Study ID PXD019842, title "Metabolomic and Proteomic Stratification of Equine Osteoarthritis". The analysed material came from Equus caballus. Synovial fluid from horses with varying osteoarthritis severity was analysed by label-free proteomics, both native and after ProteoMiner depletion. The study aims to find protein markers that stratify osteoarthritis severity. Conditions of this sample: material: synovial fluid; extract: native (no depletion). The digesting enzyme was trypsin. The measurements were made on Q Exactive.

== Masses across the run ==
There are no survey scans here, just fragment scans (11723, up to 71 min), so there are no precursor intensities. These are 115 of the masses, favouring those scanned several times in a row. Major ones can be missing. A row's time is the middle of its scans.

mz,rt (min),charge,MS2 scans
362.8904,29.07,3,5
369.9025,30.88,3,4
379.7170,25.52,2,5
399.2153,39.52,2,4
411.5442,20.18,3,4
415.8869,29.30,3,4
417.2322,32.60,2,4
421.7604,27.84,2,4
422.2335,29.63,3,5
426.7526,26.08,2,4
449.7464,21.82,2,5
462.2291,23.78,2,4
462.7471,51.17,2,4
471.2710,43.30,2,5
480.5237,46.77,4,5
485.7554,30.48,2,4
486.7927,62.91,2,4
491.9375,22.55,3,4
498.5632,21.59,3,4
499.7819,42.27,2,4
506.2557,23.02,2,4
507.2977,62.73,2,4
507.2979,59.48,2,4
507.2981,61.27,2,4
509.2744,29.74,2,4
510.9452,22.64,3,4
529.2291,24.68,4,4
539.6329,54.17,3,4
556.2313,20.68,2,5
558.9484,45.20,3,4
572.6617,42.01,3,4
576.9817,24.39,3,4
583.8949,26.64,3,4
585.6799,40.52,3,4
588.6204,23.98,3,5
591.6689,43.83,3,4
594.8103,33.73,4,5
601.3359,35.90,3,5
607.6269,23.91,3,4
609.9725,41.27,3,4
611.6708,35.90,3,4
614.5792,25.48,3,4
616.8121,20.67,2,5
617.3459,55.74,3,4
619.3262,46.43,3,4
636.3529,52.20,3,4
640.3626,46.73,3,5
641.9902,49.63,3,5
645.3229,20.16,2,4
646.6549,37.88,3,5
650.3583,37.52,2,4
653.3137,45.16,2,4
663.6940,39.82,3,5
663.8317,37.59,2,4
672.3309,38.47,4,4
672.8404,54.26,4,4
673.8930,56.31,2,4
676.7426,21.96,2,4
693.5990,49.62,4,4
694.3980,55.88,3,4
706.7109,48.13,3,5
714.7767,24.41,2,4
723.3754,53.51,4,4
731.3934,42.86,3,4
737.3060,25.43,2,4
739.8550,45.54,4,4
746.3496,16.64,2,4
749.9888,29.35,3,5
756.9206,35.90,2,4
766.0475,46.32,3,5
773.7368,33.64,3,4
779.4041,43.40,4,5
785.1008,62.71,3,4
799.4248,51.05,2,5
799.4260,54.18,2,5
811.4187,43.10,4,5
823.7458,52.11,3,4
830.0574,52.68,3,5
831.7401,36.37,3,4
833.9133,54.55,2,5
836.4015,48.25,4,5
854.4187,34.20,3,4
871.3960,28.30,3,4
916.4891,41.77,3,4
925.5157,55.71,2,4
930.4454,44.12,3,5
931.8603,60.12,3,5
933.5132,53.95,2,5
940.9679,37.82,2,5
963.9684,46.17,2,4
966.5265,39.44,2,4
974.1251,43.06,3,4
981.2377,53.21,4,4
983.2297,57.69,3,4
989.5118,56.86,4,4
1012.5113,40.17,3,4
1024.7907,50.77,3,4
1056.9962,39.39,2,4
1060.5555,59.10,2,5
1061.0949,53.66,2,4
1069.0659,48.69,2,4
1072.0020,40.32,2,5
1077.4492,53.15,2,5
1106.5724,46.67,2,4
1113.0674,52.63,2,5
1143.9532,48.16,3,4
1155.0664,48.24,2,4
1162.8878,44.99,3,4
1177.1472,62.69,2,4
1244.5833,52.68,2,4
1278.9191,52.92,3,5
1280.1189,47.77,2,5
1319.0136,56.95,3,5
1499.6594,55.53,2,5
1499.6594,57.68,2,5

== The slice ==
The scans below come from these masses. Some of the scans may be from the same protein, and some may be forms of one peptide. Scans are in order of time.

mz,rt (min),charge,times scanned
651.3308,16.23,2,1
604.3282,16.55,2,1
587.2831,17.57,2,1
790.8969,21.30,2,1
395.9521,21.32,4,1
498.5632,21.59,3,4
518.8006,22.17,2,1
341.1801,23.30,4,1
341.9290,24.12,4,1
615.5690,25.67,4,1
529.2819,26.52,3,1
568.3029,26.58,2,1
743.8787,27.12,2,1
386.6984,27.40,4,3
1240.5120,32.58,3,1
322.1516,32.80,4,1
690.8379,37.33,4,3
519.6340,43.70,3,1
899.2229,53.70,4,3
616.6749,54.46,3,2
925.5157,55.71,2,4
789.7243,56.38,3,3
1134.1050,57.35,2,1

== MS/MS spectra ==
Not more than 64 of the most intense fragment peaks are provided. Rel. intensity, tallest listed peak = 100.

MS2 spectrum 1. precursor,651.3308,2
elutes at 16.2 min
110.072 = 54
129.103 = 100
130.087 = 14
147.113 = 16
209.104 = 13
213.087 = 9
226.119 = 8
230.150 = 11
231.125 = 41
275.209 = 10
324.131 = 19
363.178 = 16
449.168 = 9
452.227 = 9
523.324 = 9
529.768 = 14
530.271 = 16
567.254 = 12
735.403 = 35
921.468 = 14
Assigned peaks: 147.113 = y1 +K; 275.209 = y2 +K; 523.324 = y4 +FT; 735.403 = y6 +PD; 921.468 = y8 +AD; 529.768 = y9++ +H; 452.227 = b4; 567.254 = b5 +D; 129.103 = y1-H2O; 130.087 = y1-NH3; 226.119 = b2-H2O; 363.178 = b3-H2O; 209.104 = int HA; 213.087 = int DP; 230.150 = int TK; 324.131 = int HAD; 110.072 = Imm-H; 530.271 = y9++ M+1
Peptide call: DKHADPDFTKK
Estimated probability: 99%
From: Inter-alpha-trypsin inhibitor heavy chain 2 (ITIH2, F7DAF6)

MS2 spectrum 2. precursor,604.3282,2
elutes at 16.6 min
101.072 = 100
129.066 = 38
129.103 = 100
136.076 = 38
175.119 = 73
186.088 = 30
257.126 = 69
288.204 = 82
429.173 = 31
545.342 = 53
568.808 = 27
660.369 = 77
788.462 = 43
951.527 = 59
Assigned peaks: 175.119 = y1 +R; 288.204 = y2 +L; 545.342 = y4 +KE; 660.369 = y5 +D; 788.462 = y6 +K; 951.527 = y7 +Y; 568.808 = y9++ +GQ; 129.066 = b2 +AG; 257.126 = b3 +Q; 101.072 = a2; 186.088 = int GQ; 136.076 = Imm-Y
Peptide call: AGQYKDKELR
Estimated probability: 65%
Next best: AGQYKEKDLR (30%)
From: Complement C3 (C3, A0A9L0RG95), if the peptide is right

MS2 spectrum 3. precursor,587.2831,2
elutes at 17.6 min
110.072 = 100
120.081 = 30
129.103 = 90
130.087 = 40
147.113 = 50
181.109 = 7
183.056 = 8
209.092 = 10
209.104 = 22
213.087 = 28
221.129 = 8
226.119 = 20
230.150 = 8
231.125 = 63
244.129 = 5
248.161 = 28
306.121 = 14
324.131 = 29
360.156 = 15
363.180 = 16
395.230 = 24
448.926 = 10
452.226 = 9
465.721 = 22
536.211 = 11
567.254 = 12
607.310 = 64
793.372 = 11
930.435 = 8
Relative to scan 1, the neutral mass is about 128.10 Da lighter. Recurring here: that scan's b4, b5 and y1. Shifted by that mass, divided by the ion's charge: that scan's y4 to 395.230 (y3 here), y6 to 607.310 (y5 here), y8 to 793.372 (y7 here), y9++ to 465.721 (y8++ here).
Assigned peaks: 147.113 = y1 +K; 248.161 = y2 +T; 395.230 = y3 +F; 607.310 = y5 +PD; 793.372 = y7 +AD; 930.435 = y8 +H; 465.721 = y8++; 244.129 = b2 +DK; 452.226 = b4 +HA; 567.254 = b5 +D; 129.103 = y1-H2O; 130.087 = y1-NH3; 230.150 = y2-H2O; 226.119 = b2-H2O; 363.180 = b3-H2O; 181.109 = int HA-CO; 209.104 = int HA; 213.087 = int DP; 324.131 = int HAD; 360.156 = int PDF; 110.072 = Imm-H; 120.081 = Imm-F
Peptide call: DKHADPDFTK
Estimated probability: 99%
From: Inter-alpha-trypsin inhibitor heavy chain 2 (ITIH2, F7DAF6)

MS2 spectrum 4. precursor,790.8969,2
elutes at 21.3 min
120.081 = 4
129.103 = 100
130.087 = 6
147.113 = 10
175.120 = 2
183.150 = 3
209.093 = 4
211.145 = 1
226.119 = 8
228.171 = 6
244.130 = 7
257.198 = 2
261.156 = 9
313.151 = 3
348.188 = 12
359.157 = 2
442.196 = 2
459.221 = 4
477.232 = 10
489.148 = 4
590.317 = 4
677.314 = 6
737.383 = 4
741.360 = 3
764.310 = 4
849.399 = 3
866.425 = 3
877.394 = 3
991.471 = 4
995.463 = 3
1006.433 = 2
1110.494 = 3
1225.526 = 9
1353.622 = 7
Assigned peaks: 147.113 = y1 +K; 261.156 = y2 +N; 348.188 = y3 +S; 477.232 = y4 +E; 590.317 = y5 +I; 737.383 = y6 +F; 866.425 = y7 +E; 995.463 = y8 +E; 1110.494 = y9 +D; 1225.526 = y10 +D; 1353.622 = y11 +K; 677.314 = y11++; 741.360 = y12++ +K; 228.171 = b2 +VK; 991.471 = b8; 129.103 = y1-H2O; 130.087 = y1-NH3; 244.130 = y2-NH3; 459.221 = y4-H2O; 849.399 = y7-NH3; 211.145 = b2-NH3; 257.198 = int KK; 359.157 = int KDD; 489.148 = int DDEE; 120.081 = Imm-F
Peptide call: VKKDDEEFIESNK
Estimated probability: 99%
From: Ceruloplasmin (CP, F6PQ46)

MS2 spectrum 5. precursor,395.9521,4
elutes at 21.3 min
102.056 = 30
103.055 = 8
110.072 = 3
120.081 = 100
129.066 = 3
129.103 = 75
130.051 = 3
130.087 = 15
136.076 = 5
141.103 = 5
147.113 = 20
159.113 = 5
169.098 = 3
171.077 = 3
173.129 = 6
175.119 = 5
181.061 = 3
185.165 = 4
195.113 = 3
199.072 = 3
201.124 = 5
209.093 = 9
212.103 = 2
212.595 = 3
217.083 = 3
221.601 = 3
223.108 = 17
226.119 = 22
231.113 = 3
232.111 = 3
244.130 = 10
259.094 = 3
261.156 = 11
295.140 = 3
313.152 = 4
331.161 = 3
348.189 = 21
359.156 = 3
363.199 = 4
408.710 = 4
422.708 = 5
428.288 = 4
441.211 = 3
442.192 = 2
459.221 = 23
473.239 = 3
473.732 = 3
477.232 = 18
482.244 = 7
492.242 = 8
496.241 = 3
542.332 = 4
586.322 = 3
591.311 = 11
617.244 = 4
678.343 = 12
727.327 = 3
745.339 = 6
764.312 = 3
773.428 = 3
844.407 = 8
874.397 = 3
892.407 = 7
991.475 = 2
Same neutral mass as scan 4, at another charge and at about the same time. Recurring here: that scan's b8, y1, y2, y3 and y4.
Assigned peaks: 147.113 = y1 +K; 261.156 = y2 +N; 348.189 = y3 +S; 477.232 = y4 +E; 586.322 = b5; 844.407 = b7 +EE; 422.708 = b7++; 991.475 = b8 +F; 496.241 = b8++; 331.161 = b8+++; 129.103 = y1-H2O; 130.087 = y1-NH3; 244.130 = y2-NH3; 459.221 = y4-H2O; 199.072 = int ES-H2O; 217.083 = int ES; 259.094 = int EE; 359.156 = int KDD; 102.056 = Imm-E; 120.081 = Imm-F
Peptide call: VKKDDEEFIESNK
Estimated probability: 99%
From: Ceruloplasmin (CP, F6PQ46)
Probably mixed in: LSVETSR (2+), giving 175.119 = y1; 201.124 = b2; 363.199 = y3; 492.242 = y4; 591.311 = y5; 678.343 = y6

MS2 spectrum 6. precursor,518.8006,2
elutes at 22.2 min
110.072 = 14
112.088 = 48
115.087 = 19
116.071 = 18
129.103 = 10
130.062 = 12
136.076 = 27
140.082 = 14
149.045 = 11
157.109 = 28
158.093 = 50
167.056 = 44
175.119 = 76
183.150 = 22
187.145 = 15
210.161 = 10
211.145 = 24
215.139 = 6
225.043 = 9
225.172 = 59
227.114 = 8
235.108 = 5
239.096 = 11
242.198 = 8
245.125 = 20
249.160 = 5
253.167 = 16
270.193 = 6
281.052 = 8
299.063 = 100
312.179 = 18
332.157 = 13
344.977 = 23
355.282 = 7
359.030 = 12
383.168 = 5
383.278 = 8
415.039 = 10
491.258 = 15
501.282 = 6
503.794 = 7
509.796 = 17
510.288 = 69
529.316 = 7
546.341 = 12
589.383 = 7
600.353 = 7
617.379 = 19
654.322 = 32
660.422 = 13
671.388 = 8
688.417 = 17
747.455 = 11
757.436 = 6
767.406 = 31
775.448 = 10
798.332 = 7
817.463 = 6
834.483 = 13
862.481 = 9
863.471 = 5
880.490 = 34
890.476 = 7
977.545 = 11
Assigned peaks: 175.119 = y1 +R; 654.322 = y5; 767.406 = y6 +L; 880.490 = y7 +L; 270.193 = b2 +RL; 383.278 = b3 +L; 862.481 = b7; 157.109 = y1-H2O; 158.093 = y1-NH3; 863.471 = y7-NH3; 253.167 = b2-NH3; 242.198 = a2; 355.282 = a3; 834.483 = a7; 509.796 = parent-H2O++; 510.288 = parent-NH3++; 112.088 = Imm-R-NH3
Peptide call: RLLAEKER with a sodium ion in place of a proton (+21.982 Da) (unlocalised)
Estimated probability: 90%
From: Prelamin-A/C (LMNA, A0A9L0R6R8)

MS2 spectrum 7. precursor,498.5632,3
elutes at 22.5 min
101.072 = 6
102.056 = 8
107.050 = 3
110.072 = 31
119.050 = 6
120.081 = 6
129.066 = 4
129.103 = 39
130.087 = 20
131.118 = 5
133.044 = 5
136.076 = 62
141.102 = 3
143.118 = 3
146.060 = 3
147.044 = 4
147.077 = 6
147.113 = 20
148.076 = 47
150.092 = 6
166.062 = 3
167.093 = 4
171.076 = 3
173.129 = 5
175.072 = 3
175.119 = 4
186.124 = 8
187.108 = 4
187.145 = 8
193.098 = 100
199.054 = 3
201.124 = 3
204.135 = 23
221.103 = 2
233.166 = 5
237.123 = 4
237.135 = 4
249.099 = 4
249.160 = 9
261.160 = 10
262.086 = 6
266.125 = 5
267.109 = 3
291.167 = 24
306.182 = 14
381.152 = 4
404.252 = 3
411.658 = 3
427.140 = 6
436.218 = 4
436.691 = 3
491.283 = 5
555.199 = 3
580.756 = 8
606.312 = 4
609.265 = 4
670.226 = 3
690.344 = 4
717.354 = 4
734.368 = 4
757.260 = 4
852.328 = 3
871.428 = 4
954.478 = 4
Assigned peaks: no assignments
Peptide call: no confident match

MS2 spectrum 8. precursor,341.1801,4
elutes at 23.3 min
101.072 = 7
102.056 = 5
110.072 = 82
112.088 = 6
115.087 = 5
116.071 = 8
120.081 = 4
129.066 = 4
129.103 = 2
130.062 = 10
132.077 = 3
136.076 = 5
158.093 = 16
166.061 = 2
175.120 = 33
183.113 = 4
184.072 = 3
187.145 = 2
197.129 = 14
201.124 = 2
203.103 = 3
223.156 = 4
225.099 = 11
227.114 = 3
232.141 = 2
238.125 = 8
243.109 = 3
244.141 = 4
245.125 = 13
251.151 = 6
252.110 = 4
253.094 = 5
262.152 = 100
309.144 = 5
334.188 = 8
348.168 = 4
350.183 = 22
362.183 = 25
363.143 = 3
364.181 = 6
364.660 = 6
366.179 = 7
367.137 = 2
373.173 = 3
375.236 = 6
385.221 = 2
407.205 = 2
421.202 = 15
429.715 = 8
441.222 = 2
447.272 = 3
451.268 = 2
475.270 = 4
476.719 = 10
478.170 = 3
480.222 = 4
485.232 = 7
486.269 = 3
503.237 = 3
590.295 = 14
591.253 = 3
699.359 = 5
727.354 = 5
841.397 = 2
Assigned peaks: 175.120 = y1 +R; 262.152 = y2 +S; 375.236 = y3 +I; 158.093 = y1-NH3; 244.141 = y2-H2O; 245.125 = y2-NH3; 486.269 = y4-NH3; 362.183 = b3-H2O; 475.270 = b4-H2O; 590.295 = b5-H2O; 727.354 = b6-H2O; 364.181 = b6-H2O++; 841.397 = b7-H2O; 421.202 = b7-H2O++; 485.232 = b8-H2O++; 102.056 = a1; 183.113 = int IS-H2O; 201.124 = int IS; 223.156 = int LH-CO; 225.099 = int DH-CO; 243.109 = int NQ; 251.151 = int LH; 252.110 = int HN; 253.094 = int DH; 366.179 = int HLD; 367.137 = int DHN; 480.222 = int LDHN; 503.237 = int HLDH; 101.072 = Imm-Q; 110.072 = Imm-H; 112.088 = Imm-R-NH3
Peptide call: ELHLDHNQISR
Estimated probability: 90%
From: Fibromodulin (FMOD, A2Q126)

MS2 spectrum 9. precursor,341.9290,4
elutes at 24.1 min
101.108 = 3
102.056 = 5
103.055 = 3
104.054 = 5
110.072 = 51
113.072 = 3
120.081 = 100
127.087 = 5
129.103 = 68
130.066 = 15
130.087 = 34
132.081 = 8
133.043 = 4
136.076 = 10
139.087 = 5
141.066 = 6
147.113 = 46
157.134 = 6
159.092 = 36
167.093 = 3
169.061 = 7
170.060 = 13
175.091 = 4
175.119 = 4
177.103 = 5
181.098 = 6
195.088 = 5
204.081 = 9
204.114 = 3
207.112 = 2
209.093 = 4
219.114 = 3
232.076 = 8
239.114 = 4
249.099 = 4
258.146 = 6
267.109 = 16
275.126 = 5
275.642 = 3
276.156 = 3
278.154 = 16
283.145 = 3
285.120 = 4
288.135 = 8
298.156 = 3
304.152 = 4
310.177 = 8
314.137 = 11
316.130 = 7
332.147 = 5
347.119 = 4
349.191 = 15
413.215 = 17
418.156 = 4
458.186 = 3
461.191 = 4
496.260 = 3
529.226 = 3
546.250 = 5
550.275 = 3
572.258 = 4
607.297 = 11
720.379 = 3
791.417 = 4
Assigned peaks: 147.113 = y1 +K; 276.156 = y2 +E; 413.215 = y3 +H; 207.112 = y3++; 550.275 = y4 +H; 275.642 = y4++; 607.297 = y5 +G; 304.152 = y5++; 720.379 = y6 +I; 791.417 = y7 +A; 129.103 = y1-H2O; 130.087 = y1-NH3; 258.146 = y2-H2O; 332.147 = int GHH; 418.156 = int WC[+57.0215]A; 461.191 = int GHHE; 546.250 = int KWC[+57.0215]A; 101.108 = Imm-K; 102.056 = Imm-E; 110.072 = Imm-H; 133.043 = Imm-C(cam); 159.092 = Imm-W
Peptide call: VKWC[+57.0215]AIGHHEK
Estimated probability: 99%
From: Serotransferrin (TF, P27425)

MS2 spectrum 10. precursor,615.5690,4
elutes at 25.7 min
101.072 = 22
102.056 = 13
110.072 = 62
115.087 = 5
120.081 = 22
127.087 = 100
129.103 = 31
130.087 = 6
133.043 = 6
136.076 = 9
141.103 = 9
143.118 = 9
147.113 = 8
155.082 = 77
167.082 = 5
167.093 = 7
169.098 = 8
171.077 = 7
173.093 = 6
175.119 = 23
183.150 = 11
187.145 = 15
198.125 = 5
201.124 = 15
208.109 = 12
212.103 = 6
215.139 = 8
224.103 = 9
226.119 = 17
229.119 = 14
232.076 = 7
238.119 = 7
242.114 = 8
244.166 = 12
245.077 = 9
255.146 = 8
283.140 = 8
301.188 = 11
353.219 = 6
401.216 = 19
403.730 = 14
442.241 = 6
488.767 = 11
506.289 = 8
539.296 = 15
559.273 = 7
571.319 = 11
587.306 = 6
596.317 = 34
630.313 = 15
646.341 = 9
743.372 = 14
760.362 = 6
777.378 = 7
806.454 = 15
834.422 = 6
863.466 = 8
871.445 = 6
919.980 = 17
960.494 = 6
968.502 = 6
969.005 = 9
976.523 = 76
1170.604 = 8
Assigned peaks: 175.119 = y1 +R; 442.241 = y4 +P[+15.9949]GP; 539.296 = y5 +P; 596.317 = y6 +G; 806.454 = y8 +PI; 403.730 = y8++; 976.523 = y10 +P[+15.9949]G; 488.767 = y10++; 1170.604 = y12 +GH; 919.980 = y19++; 968.502 = y20++ +P; 155.082 = b2 +GP; 226.119 = b3 +A; 283.140 = b4 +G; 255.146 = y2-NH3; 208.109 = b3-H2O; 127.087 = a2; 198.125 = a3; 141.103 = int PA-CO; 169.098 = int PA; 171.077 = int P[+15.9949]G; 187.145 = int TL-CO; 215.139 = int TL; 224.103 = int GPS-H2O; 242.114 = int GPS; 110.072 = Imm-H; 969.005 = y20++ M+1
Peptide call: GPAGPSGPPGKDGTLGHP[+15.9949]GPIGPP[+15.9949]GPR
Estimated probability: 70%
Next best: other (30%)
From: Collagen type III alpha 1 chain (COL3A1, A0A9L0T3T3), if the peptide is right

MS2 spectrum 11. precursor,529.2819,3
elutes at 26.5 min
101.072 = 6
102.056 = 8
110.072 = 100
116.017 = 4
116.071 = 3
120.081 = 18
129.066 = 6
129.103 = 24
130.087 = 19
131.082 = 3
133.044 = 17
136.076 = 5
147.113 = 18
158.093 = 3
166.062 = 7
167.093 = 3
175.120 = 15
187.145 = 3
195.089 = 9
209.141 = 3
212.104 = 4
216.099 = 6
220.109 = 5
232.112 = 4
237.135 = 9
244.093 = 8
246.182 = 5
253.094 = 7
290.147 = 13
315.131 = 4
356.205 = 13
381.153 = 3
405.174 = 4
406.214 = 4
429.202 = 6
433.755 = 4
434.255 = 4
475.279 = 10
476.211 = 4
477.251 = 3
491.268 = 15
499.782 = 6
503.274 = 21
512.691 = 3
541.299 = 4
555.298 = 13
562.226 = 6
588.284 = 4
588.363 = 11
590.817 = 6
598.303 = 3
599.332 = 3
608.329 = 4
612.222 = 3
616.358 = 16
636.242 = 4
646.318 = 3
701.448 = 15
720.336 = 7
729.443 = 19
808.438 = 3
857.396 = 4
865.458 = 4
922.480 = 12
Assigned peaks: 147.113 = y1 +K; 246.182 = y2 +V; 406.214 = y3 +C[+57.0215]; 477.251 = y4 +A; 720.336 = y6 +DQ; 857.396 = y7 +H; 429.202 = y7++; 356.205 = b3 +RAQ; 503.274 = b4 +F; 616.358 = b5 +I; 729.443 = b6 +L; 433.755 = b7++ +H; 491.268 = b8++ +D; 555.298 = b9++ +Q; 590.817 = b10++ +A; 129.103 = y1-H2O; 130.087 = y1-NH3; 588.284 = y5-NH3; 599.332 = b5-NH3; 475.279 = a4; 588.363 = a5; 701.448 = a6; 216.099 = int DQ-CO; 244.093 = int DQ; 253.094 = int HD; 315.131 = int DQA; 381.153 = int HDQ; 101.072 = Imm-Q; 110.072 = Imm-H; 120.081 = Imm-F; 133.044 = Imm-C(cam); 434.255 = b7++ M+1
Peptide call: RAQFILHDQAC[+57.0215]VK
Estimated probability: 99%
From: a variant or close relative of Complement C3 (C3, A0A9L0RG95)

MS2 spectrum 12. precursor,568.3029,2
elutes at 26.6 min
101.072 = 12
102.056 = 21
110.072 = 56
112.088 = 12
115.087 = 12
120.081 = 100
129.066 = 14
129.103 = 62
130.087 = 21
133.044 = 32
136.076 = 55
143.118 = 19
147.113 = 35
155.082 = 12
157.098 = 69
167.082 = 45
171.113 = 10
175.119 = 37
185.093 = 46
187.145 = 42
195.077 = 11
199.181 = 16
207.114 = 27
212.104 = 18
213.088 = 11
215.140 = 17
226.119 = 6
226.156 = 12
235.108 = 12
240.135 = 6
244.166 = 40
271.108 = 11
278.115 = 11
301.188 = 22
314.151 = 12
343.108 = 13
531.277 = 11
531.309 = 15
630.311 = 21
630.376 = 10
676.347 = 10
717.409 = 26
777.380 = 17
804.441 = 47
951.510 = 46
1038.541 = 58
Assigned peaks: 147.113 = y1 +K; 244.166 = y2 +P; 531.309 = y4 +MR; 630.376 = y5 +V; 717.409 = y6 +S; 804.441 = y7 +S; 951.510 = y8 +F; 1038.541 = y9 +S; 185.093 = b2 +PS; 129.103 = y1-H2O; 130.087 = y1-NH3; 226.156 = y2-H2O; 167.082 = b2-H2O; 314.151 = b3-H2O; 157.098 = a2; 207.114 = int SF-CO; 235.108 = int SF; 112.088 = Imm-R-NH3; 120.081 = Imm-F
Peptide call: PSFSSVMRPK
Estimated probability: 99%
From: Carboxylic ester hydrolase (LOC100050685, A0A9L0SFT5)

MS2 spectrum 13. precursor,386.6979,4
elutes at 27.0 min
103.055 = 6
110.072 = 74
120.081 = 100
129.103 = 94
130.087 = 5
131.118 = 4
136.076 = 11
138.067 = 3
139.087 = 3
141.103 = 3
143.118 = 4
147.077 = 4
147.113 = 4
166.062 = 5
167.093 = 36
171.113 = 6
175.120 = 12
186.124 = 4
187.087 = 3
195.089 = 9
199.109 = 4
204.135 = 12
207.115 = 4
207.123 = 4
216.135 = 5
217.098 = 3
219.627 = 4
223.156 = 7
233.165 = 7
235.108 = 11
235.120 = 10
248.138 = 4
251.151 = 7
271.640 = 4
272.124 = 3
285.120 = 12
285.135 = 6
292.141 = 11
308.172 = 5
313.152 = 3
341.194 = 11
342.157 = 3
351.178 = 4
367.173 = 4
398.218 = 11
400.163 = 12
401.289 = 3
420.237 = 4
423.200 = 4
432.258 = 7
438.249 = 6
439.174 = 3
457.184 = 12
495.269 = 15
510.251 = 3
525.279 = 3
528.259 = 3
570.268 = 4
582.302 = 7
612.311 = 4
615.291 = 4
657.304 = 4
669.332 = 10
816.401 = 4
Assigned peaks: no assignments
Peptide call: no peptide assigned

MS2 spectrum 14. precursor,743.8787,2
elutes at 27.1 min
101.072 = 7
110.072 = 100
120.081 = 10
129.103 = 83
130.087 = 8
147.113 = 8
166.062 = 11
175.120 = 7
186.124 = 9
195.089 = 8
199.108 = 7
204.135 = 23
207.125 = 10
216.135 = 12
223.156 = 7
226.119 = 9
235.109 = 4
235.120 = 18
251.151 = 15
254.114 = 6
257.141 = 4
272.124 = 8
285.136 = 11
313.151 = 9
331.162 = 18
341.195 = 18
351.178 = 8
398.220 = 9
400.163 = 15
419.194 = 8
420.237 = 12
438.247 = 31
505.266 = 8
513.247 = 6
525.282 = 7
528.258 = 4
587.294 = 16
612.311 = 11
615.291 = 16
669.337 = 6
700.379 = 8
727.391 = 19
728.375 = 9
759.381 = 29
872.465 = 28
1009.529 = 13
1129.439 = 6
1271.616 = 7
Assigned peaks: 147.113 = y1 +K; 204.135 = y2 +G; 341.195 = y3 +H; 438.247 = y4 +P; 525.282 = y5 +S; 612.311 = y6 +S; 759.381 = y7 +F; 872.465 = y8 +L; 1009.529 = y9 +H; 505.266 = y9++; 1271.616 = y11 +DF; 216.135 = b2 +SK; 331.162 = b3 +D; 615.291 = b5 +FH; 728.375 = b6 +L; 129.103 = y1-H2O; 130.087 = y1-NH3; 186.124 = y2-H2O; 420.237 = y4-H2O; 199.108 = b2-NH3; 313.151 = b3-H2O; 587.294 = a5; 700.379 = a6; 195.089 = int HG; 207.125 = int PH-CO; 223.156 = int HL-CO; 235.109 = int FS; 235.120 = int PH; 251.151 = int HL; 254.114 = int SSP-H2O; 257.141 = int FH-CO; 272.124 = int SSP; 285.136 = int FH; 398.220 = int FHL; 400.163 = int DFH; 419.194 = int FSSP; 513.247 = int DFHL; 528.258 = int KDFH; 110.072 = Imm-H; 120.081 = Imm-F
Peptide call: SKDFHLFSSPHGK
Estimated probability: 99%
From: Serotransferrin (TF, P27425)

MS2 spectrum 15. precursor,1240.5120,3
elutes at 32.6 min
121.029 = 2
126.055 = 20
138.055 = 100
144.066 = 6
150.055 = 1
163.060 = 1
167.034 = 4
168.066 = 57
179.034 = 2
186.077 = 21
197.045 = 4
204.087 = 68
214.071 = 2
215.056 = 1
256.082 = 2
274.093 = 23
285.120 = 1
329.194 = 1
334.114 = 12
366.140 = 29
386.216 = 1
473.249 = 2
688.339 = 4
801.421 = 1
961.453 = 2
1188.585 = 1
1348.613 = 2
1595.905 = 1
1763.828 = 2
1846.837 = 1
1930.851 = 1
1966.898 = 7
Assigned peaks: 329.194 = y3 +PGR; 386.216 = y4 +G; 473.249 = y5 +S; 688.339 = y8 +GSA; 801.421 = y9 +I; 961.453 = y10 +C[+57.0215]; 1188.585 = y12 +NL; 1348.613 = y13 +C[+57.0215]; 285.120 = b3-H2O; 138.055 = HexNAc fragment; 144.066 = HexNAc fragment; 168.066 = HexNAc-2H2O; 186.077 = HexNAc-H2O; 204.087 = HexNAc; 366.140 = HexHexNAc; 1763.828 = Y0; 1966.898 = Y1
Peptide call: NSTLC[+57.0215]NLC[+57.0215]IGSASGPGR with an N-glycan of about 1956 Da, composition not settled
Estimated probability: 90%
From: Serotransferrin (TF, P27425)

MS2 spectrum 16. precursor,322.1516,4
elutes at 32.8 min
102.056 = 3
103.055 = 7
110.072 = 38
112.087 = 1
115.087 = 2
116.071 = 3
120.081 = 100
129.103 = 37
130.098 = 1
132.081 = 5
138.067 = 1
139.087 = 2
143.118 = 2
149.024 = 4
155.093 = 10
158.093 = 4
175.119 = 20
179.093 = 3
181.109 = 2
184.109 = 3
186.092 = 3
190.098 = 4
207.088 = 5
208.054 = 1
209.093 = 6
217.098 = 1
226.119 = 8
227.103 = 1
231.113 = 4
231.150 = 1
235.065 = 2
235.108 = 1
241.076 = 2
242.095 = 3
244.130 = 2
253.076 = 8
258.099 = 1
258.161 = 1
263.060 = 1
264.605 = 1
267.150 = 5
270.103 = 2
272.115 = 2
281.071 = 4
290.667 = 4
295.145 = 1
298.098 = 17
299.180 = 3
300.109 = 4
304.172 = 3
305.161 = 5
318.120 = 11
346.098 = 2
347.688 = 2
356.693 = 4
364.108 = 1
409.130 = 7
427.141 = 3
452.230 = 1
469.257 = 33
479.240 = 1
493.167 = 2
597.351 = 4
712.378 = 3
Assigned peaks: 175.119 = y1 +R; 469.257 = y3 +FF; 597.351 = y4 +K; 299.180 = y4++; 712.378 = y5 +D; 356.693 = y5++; 298.098 = b2 +HC[+57.0215]; 427.141 = b3 +E; 158.093 = y1-NH3; 305.161 = y2-NH3; 452.230 = y3-NH3; 290.667 = y4-NH3++; 347.688 = y5-H2O++; 409.130 = b3-H2O; 270.103 = a2; 244.130 = int DK; 267.150 = int FF-CO; 295.145 = int FF; 102.056 = Imm-E; 110.072 = Imm-H; 112.087 = Imm-R-NH3; 120.081 = Imm-F
Peptide call: HC[+57.0215]EFDKFFR
Estimated probability: 99%
From: Serotransferrin (TF, P27425)

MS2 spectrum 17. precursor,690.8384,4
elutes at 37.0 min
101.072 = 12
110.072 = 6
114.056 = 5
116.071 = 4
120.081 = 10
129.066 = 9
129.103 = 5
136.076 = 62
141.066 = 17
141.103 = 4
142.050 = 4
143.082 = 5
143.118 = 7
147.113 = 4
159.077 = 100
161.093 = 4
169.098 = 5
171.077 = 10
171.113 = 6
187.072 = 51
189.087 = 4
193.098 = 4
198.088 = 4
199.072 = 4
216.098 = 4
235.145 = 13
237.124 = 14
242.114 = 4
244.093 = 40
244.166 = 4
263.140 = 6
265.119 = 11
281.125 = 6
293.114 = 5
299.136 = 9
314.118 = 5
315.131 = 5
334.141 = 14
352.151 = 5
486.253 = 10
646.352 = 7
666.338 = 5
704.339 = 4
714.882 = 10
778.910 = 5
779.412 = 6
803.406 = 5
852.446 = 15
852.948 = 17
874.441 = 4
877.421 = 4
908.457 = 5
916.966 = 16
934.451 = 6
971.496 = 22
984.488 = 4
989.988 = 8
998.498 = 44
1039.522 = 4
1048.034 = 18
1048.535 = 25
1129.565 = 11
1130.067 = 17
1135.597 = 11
Assigned peaks: 147.113 = y1 +K; 244.166 = y2 +P; 1135.597 = y10; 646.352 = y11++ +R; 714.882 = y12++ +H; 778.910 = y13++ +Q; 852.446 = y14++ +F; 916.966 = y15++ +E; 998.498 = y16++ +Y; 1048.034 = y17++ +V; 1129.565 = y18++ +Y; 187.072 = b2 +DA; 244.093 = b3 +G; 315.131 = b4 +A; 129.103 = y1-H2O; 908.457 = y15-NH3++; 989.988 = y16-NH3++; 1039.522 = y17-NH3++; 159.077 = a2; 216.098 = a3; 129.066 = int AG; 161.093 = int ST-CO; 171.077 = int ST-H2O; 189.087 = int ST; 235.145 = int YV-CO; 237.124 = int TY-CO; 263.140 = int YV; 265.119 = int TY; 293.114 = int YE; 334.141 = int STY-H2O; 352.151 = int STY; 101.072 = Imm-Q; 110.072 = Imm-H; 120.081 = Imm-F; 136.076 = Imm-Y; 779.412 = y13++ M+1; 852.948 = y14++ M+1; 1048.535 = y17++ M+1; 1130.067 = y18++ M+1
Peptide call: DAGASTYVYEFQHRPSFSSVMRPK
Estimated probability: 99%
From: Carboxylic ester hydrolase (LOC100050685, A0A9L0SFT5)

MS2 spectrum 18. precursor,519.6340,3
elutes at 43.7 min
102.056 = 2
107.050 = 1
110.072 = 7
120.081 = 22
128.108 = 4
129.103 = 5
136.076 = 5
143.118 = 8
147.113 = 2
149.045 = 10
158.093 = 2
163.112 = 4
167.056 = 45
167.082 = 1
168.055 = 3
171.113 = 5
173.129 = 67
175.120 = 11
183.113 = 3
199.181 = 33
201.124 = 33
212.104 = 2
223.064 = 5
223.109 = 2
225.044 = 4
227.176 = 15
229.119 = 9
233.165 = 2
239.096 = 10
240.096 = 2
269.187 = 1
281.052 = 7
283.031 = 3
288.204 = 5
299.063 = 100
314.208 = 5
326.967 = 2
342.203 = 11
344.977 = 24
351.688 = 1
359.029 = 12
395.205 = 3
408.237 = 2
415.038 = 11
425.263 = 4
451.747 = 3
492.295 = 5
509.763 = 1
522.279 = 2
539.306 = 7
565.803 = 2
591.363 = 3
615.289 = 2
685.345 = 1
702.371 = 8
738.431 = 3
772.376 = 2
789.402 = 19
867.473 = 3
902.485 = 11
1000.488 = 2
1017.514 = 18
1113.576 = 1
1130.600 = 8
Assigned peaks: 175.120 = y1 +R; 288.204 = y2 +L; 425.263 = y3 +H; 539.306 = y4 +N; 702.371 = y5 +Y; 351.688 = y5++; 789.402 = y6 +S; 395.205 = y6++; 902.485 = y7 +L; 451.747 = y7++; 1017.514 = y8 +D; 1130.600 = y9 +L; 565.803 = y9++; 201.124 = b2 +SL; 314.208 = b3 +I; 158.093 = y1-NH3; 408.237 = y3-NH3; 522.279 = y4-NH3; 685.345 = y5-NH3; 772.376 = y6-NH3; 1000.488 = y8-NH3; 1113.576 = y9-NH3; 183.113 = b2-H2O; 173.129 = a2; 342.203 = int LLD; 110.072 = Imm-H; 136.076 = Imm-Y
Peptide call: SLILLDLSYNHLR
Estimated probability: 99%
From: Fibromodulin (FMOD, A2Q126)

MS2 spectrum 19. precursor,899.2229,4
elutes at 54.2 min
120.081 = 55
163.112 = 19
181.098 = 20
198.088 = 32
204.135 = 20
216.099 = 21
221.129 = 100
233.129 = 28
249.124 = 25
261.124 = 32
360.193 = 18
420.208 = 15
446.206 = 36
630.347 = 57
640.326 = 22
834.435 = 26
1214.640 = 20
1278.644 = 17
Assigned peaks: 204.135 = y2 +GK; 420.208 = y4 +SE; 630.347 = y6 +PL; 834.435 = y8 +GF; 1278.644 = y12; 249.124 = b2 +TF; 1214.640 = y12-CH4SO; 446.206 = b4-H2O; 221.129 = a2; 198.088 = int NT-H2O; 216.099 = int NT; 233.129 = int PY-CO; 261.124 = int PY; 360.193 = int VPY; 120.081 = Imm-F
Peptide call: TFNTVPYVVGLNKHEFGWILPTVM[+15.9949]GFPLSEGK
Estimated probability: 60%
Next best: other (40%)
From: Carboxylic ester hydrolase (LOC100050685, A0A9L0SFT5), if the peptide is right

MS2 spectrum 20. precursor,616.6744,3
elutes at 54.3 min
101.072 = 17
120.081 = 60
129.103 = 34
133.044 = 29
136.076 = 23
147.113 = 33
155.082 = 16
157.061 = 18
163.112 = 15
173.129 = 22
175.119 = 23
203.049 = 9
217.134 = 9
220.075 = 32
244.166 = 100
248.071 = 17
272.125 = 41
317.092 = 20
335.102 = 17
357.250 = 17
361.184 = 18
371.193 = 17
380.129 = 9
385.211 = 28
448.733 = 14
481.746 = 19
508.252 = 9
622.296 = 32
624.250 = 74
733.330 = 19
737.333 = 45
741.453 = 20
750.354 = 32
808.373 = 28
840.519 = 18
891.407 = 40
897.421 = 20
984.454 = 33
Assigned peaks: 147.113 = y1 +K; 244.166 = y2 +P; 357.250 = y3 +L; 741.453 = y7; 840.519 = y8 +V; 380.129 = b3 +M[+15.9949]S[-18.0106]Y; 624.250 = b5 +PF; 737.333 = b6 +L; 808.373 = b7 +A; 129.103 = y1-H2O; 891.407 = b8-H2O; 272.125 = int VDG; 371.193 = int VVDG; 385.211 = int DGVL; 120.081 = Imm-F; 136.076 = Imm-Y
Peptide call: M[+15.9949]S[-18.0106]YPFLATVVDGVLLPK
Estimated probability: 80%
Next best: other (20%)
From: Carboxylic ester hydrolase (LOC100050685, A0A9L0SFT5), if the peptide is right

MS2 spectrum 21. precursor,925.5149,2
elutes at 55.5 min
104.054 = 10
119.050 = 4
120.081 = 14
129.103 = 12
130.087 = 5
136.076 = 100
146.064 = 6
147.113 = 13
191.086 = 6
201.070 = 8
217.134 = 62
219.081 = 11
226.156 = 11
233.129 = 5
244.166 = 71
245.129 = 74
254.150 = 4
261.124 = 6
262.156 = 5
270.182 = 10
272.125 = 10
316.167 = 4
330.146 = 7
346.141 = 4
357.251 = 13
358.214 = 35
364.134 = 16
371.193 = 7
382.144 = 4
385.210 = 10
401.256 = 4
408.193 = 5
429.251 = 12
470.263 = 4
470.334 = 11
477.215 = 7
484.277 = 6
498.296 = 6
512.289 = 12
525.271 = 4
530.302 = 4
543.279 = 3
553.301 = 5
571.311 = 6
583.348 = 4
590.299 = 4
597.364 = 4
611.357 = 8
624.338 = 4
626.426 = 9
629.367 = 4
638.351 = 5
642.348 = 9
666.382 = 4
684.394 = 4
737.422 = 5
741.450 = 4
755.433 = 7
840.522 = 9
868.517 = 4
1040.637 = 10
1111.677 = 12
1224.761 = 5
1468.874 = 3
Assigned peaks: 147.113 = y1 +K; 244.166 = y2 +P; 357.251 = y3 +L; 470.334 = y4 +L; 626.426 = y6 +GV; 741.450 = y7 +D; 840.522 = y8 +V; 1040.637 = y10 +TV; 1111.677 = y11 +A; 1224.761 = y12 +L; 1468.874 = y14 +PF; 219.081 = b2 +MS; 382.144 = b3 +Y; 129.103 = y1-H2O; 130.087 = y1-NH3; 226.156 = y2-H2O; 201.070 = b2-H2O; 364.134 = b3-H2O; 191.086 = a2; 217.134 = int PF-CO; 233.129 = int YP-CO; 245.129 = int PF; 261.124 = int YP; 270.182 = int GVL; 272.125 = int VDG; 358.214 = int PFL; 371.193 = int VVDG; 385.210 = int DGVL; 408.193 = int YPF; 429.251 = int PFLA; 530.302 = int PFLAT; 629.367 = int PFLATV; 104.054 = Imm-M; 120.081 = Imm-F; 136.076 = Imm-Y
Peptide call: MSYPFLATVVDGVLLPK
Estimated probability: 99%
From: Carboxylic ester hydrolase (LOC100050685, A0A9L0SFT5)

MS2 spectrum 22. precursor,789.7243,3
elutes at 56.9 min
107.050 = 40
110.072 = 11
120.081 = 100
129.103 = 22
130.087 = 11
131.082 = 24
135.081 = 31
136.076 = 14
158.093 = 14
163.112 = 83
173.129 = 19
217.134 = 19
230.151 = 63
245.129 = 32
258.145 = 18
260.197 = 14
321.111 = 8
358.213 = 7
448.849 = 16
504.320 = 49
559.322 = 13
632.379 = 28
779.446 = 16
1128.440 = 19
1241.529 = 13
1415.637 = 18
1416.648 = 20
Assigned peaks: 260.197 = y2 +LK; 504.320 = y4 +PF; 632.379 = y6 +GA; 779.446 = y7 +F; 258.145 = b2 +[+57.0215]-TV; 1128.440 = b9; 1241.529 = b10 +L; 129.103 = y1-H2O; 130.087 = y1-NH3; 131.082 = a1; 230.151 = a2; 217.134 = int PF-CO; 245.129 = int PF; 358.213 = int PFL; 110.072 = Imm-H; 120.081 = Imm-F
Peptide call: [+57.0215]-TVMWDHGDELFSLFGAPFLK
Estimated probability: 35%
Next best: other (65%)
From: Carboxylic ester hydrolase (LOC100050685, A0A9L0SFT5), if the peptide is right

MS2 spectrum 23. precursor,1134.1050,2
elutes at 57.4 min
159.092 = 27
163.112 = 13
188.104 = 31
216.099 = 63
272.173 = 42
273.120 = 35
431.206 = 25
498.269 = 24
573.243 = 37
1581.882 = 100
Assigned peaks: 272.173 = y2 +PR; 498.269 = y4 +PE; 1581.882 = y13; 216.099 = b2 +[+57.0215]-SA; 273.120 = b3 +G; 573.243 = b5 +WN; 188.104 = a2; 159.092 = Imm-W
Peptide call: [+57.0215]-SAGWNIPIGLLYWQLPEPR
Estimated probability: 40%
Next best: other (60%)
From: Serotransferrin (TF, P27425), if the peptide is right

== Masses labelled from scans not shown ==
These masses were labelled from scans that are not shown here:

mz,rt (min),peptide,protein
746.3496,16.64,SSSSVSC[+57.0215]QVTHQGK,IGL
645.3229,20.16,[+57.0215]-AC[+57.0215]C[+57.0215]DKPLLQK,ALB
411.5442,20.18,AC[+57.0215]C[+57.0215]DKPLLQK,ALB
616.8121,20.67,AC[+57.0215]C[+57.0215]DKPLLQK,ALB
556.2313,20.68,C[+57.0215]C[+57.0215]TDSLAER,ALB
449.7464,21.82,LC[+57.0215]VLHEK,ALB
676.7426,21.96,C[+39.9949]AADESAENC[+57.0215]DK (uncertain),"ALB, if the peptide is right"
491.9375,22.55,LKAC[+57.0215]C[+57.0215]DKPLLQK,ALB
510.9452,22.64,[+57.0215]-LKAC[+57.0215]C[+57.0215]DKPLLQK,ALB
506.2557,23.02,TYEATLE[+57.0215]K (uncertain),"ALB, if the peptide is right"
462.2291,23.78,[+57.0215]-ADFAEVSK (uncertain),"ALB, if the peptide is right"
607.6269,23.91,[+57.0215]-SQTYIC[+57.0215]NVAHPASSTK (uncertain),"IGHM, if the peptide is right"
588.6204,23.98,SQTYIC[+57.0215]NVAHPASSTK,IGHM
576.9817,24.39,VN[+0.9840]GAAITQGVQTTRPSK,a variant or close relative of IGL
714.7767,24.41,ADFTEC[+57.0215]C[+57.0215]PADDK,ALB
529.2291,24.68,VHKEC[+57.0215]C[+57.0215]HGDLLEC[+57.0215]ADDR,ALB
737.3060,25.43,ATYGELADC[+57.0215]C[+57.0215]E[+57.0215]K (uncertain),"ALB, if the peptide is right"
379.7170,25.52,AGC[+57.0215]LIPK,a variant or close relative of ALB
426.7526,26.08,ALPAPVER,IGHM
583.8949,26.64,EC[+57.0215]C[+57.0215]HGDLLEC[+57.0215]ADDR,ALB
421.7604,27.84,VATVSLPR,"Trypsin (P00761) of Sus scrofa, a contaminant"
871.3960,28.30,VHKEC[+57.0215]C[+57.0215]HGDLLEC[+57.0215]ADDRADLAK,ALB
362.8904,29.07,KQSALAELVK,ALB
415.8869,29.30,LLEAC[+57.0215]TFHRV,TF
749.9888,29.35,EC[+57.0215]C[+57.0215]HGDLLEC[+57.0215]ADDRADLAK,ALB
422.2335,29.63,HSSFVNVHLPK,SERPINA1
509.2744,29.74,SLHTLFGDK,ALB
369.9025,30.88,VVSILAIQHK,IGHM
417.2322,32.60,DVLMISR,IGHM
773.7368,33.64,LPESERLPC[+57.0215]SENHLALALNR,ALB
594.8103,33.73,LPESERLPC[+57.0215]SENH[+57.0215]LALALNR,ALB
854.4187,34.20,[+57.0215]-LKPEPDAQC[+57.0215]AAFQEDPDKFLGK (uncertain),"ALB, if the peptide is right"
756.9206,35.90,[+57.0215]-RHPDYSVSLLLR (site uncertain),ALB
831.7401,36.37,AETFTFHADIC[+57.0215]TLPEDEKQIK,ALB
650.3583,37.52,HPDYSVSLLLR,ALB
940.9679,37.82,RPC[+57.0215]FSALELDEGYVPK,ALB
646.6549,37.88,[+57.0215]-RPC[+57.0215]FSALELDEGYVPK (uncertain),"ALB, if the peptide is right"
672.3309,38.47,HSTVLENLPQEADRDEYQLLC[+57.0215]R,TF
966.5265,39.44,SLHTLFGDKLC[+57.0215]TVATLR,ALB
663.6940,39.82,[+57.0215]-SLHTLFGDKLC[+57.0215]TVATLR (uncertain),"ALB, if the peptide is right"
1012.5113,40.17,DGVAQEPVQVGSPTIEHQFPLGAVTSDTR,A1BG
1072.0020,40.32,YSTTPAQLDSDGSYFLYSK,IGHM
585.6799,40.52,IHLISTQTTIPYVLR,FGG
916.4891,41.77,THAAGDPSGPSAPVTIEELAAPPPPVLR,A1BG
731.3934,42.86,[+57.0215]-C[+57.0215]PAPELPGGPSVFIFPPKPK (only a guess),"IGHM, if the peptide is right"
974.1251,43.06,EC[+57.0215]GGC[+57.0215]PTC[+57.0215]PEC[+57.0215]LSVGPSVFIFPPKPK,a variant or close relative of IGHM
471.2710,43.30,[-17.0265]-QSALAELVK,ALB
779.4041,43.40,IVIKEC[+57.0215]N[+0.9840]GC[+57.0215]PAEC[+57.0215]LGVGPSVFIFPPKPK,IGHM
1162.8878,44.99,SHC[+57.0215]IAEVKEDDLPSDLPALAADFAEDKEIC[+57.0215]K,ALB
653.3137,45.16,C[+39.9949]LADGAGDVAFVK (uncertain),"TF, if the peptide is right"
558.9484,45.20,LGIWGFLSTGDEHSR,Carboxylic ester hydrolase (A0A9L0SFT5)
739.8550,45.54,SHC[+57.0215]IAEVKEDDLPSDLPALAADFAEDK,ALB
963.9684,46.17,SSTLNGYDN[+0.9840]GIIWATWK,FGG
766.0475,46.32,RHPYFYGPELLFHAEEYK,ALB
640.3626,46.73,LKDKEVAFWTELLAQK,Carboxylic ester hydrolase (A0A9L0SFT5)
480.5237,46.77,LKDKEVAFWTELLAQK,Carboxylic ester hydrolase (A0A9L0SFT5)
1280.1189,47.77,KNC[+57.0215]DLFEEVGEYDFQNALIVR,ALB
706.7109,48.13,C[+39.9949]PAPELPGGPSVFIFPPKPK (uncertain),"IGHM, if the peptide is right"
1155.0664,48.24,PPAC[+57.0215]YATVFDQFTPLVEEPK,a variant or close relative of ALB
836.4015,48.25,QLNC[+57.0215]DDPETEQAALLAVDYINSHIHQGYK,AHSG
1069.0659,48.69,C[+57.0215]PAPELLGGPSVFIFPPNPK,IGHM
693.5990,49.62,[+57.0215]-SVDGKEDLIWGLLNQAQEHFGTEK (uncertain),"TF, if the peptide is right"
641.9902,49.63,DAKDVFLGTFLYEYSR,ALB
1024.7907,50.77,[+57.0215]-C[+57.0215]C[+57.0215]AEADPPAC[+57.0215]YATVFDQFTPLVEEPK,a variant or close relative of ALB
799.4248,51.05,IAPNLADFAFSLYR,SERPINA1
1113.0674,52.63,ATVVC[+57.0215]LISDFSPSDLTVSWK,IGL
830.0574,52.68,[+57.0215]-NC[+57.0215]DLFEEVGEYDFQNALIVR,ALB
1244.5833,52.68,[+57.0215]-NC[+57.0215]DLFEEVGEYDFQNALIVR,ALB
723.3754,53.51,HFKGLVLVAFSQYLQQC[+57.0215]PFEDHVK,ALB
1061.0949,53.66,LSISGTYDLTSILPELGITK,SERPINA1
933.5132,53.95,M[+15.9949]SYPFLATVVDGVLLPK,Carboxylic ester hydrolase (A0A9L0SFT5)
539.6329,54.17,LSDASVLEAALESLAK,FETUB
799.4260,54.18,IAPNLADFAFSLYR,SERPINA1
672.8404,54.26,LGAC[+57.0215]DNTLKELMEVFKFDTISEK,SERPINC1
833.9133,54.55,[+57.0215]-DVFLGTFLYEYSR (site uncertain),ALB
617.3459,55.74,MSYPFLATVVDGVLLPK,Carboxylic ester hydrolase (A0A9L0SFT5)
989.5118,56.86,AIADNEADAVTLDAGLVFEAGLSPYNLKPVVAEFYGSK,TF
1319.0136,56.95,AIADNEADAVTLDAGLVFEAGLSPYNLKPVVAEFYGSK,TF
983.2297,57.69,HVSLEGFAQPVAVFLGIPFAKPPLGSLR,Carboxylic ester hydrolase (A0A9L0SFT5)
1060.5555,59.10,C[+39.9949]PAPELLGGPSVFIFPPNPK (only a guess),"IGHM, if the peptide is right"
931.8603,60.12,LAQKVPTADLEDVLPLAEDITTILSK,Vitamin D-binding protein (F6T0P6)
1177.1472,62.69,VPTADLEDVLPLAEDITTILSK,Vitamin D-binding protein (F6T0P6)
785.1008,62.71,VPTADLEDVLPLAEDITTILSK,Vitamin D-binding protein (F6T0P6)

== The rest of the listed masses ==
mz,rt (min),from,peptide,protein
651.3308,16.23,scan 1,DKHADPDFTKK,ITIH2
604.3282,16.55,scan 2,AGQYKDKELR (uncertain),"Complement C3 (A0A9L0RG95), if the peptide is right"
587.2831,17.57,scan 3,DKHADPDFTK,ITIH2
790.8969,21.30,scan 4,VKKDDEEFIESNK,Ceruloplasmin (F6PQ46)
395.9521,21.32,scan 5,VKKDDEEFIESNK,Ceruloplasmin (F6PQ46)
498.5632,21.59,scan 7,not assigned,-
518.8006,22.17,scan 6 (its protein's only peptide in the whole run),RLLAEKER with a sodium ion in place of a proton (+21.982 Da) (unlocalised),LMNA (rests on one peptide)
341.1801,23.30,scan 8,ELHLDHNQISR,FMOD
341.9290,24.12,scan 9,VKWC[+57.0215]AIGHHEK,TF
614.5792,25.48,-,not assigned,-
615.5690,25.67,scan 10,GPAGPSGPPGKDGTLGHP[+15.9949]GPIGPP[+15.9949]GPR (uncertain),"COL3A1, if the peptide is right"
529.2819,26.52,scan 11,RAQFILHDQAC[+57.0215]VK,a variant or close relative of Complement C3 (A0A9L0RG95)
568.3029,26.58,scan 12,PSFSSVMRPK,Carboxylic ester hydrolase (A0A9L0SFT5)
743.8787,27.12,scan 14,SKDFHLFSSPHGK,TF
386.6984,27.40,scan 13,not assigned,-
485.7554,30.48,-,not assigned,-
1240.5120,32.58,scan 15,"NSTLC[+57.0215]NLC[+57.0215]IGSASGPGR with an N-glycan of about 1956 Da, composition not settled",TF
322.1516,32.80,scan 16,HC[+57.0215]EFDKFFR,TF
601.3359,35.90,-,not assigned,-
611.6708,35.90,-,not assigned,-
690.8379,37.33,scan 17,DAGASTYVYEFQHRPSFSSVMRPK,Carboxylic ester hydrolase (A0A9L0SFT5)
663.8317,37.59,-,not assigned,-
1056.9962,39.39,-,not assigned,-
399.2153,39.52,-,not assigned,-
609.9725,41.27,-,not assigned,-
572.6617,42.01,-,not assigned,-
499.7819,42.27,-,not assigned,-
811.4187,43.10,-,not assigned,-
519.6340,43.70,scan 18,SLILLDLSYNHLR,FMOD
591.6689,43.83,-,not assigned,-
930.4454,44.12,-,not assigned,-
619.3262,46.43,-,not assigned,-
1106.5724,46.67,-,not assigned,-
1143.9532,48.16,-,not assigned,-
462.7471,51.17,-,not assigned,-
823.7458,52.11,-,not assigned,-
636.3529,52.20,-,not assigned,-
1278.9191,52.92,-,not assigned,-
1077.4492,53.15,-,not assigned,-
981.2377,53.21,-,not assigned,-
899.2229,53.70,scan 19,TFNTVPYVVGLNKHEFGWILPTVM[+15.9949]GFPLSEGK (uncertain),"Carboxylic ester hydrolase (A0A9L0SFT5), if the peptide is right"
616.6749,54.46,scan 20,M[+15.9949]S[-18.0106]YPFLATVVDGVLLPK (uncertain),"Carboxylic ester hydrolase (A0A9L0SFT5), if the peptide is right"
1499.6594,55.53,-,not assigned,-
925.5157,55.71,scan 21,MSYPFLATVVDGVLLPK,Carboxylic ester hydrolase (A0A9L0SFT5)
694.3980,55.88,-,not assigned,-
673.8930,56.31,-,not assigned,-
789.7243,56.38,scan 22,[+57.0215]-TVMWDHGDELFSLFGAPFLK (only a guess),"Carboxylic ester hydrolase (A0A9L0SFT5), if the peptide is right"
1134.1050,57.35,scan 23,[+57.0215]-SAGWNIPIGLLYWQLPEPR (only a guess),"TF, if the peptide is right"
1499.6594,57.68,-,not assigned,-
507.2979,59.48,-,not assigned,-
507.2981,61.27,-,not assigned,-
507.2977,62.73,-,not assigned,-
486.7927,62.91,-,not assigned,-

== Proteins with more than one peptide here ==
- Scans 1 and 3: 2 peptides of Inter-alpha-trypsin inhibitor heavy chain 2 (ITIH2, F7DAF6). These scans cover residues 572-582 of its 946 residues.
- Scans 8 and 18: 2 peptides of Fibromodulin (FMOD, A2Q126). These scans cover residues 180-190 and 224-236 of its 376 residues.
- Scans 9, 14, 15 and 16: 4 peptides of Serotransferrin (TF, P27425). These scans cover residues 300-312, 363-373, 497-505 and 515-531 of its 706 residues. Scan 23 may belong here too.
- Scans 12, 17 and 21: 3 peptides of Carboxylic ester hydrolase (LOC100050685, A0A9L0SFT5). These scans cover residues 301-317 and 425-448 of its 550 residues. Scans 19, 20 and 22 may belong here too.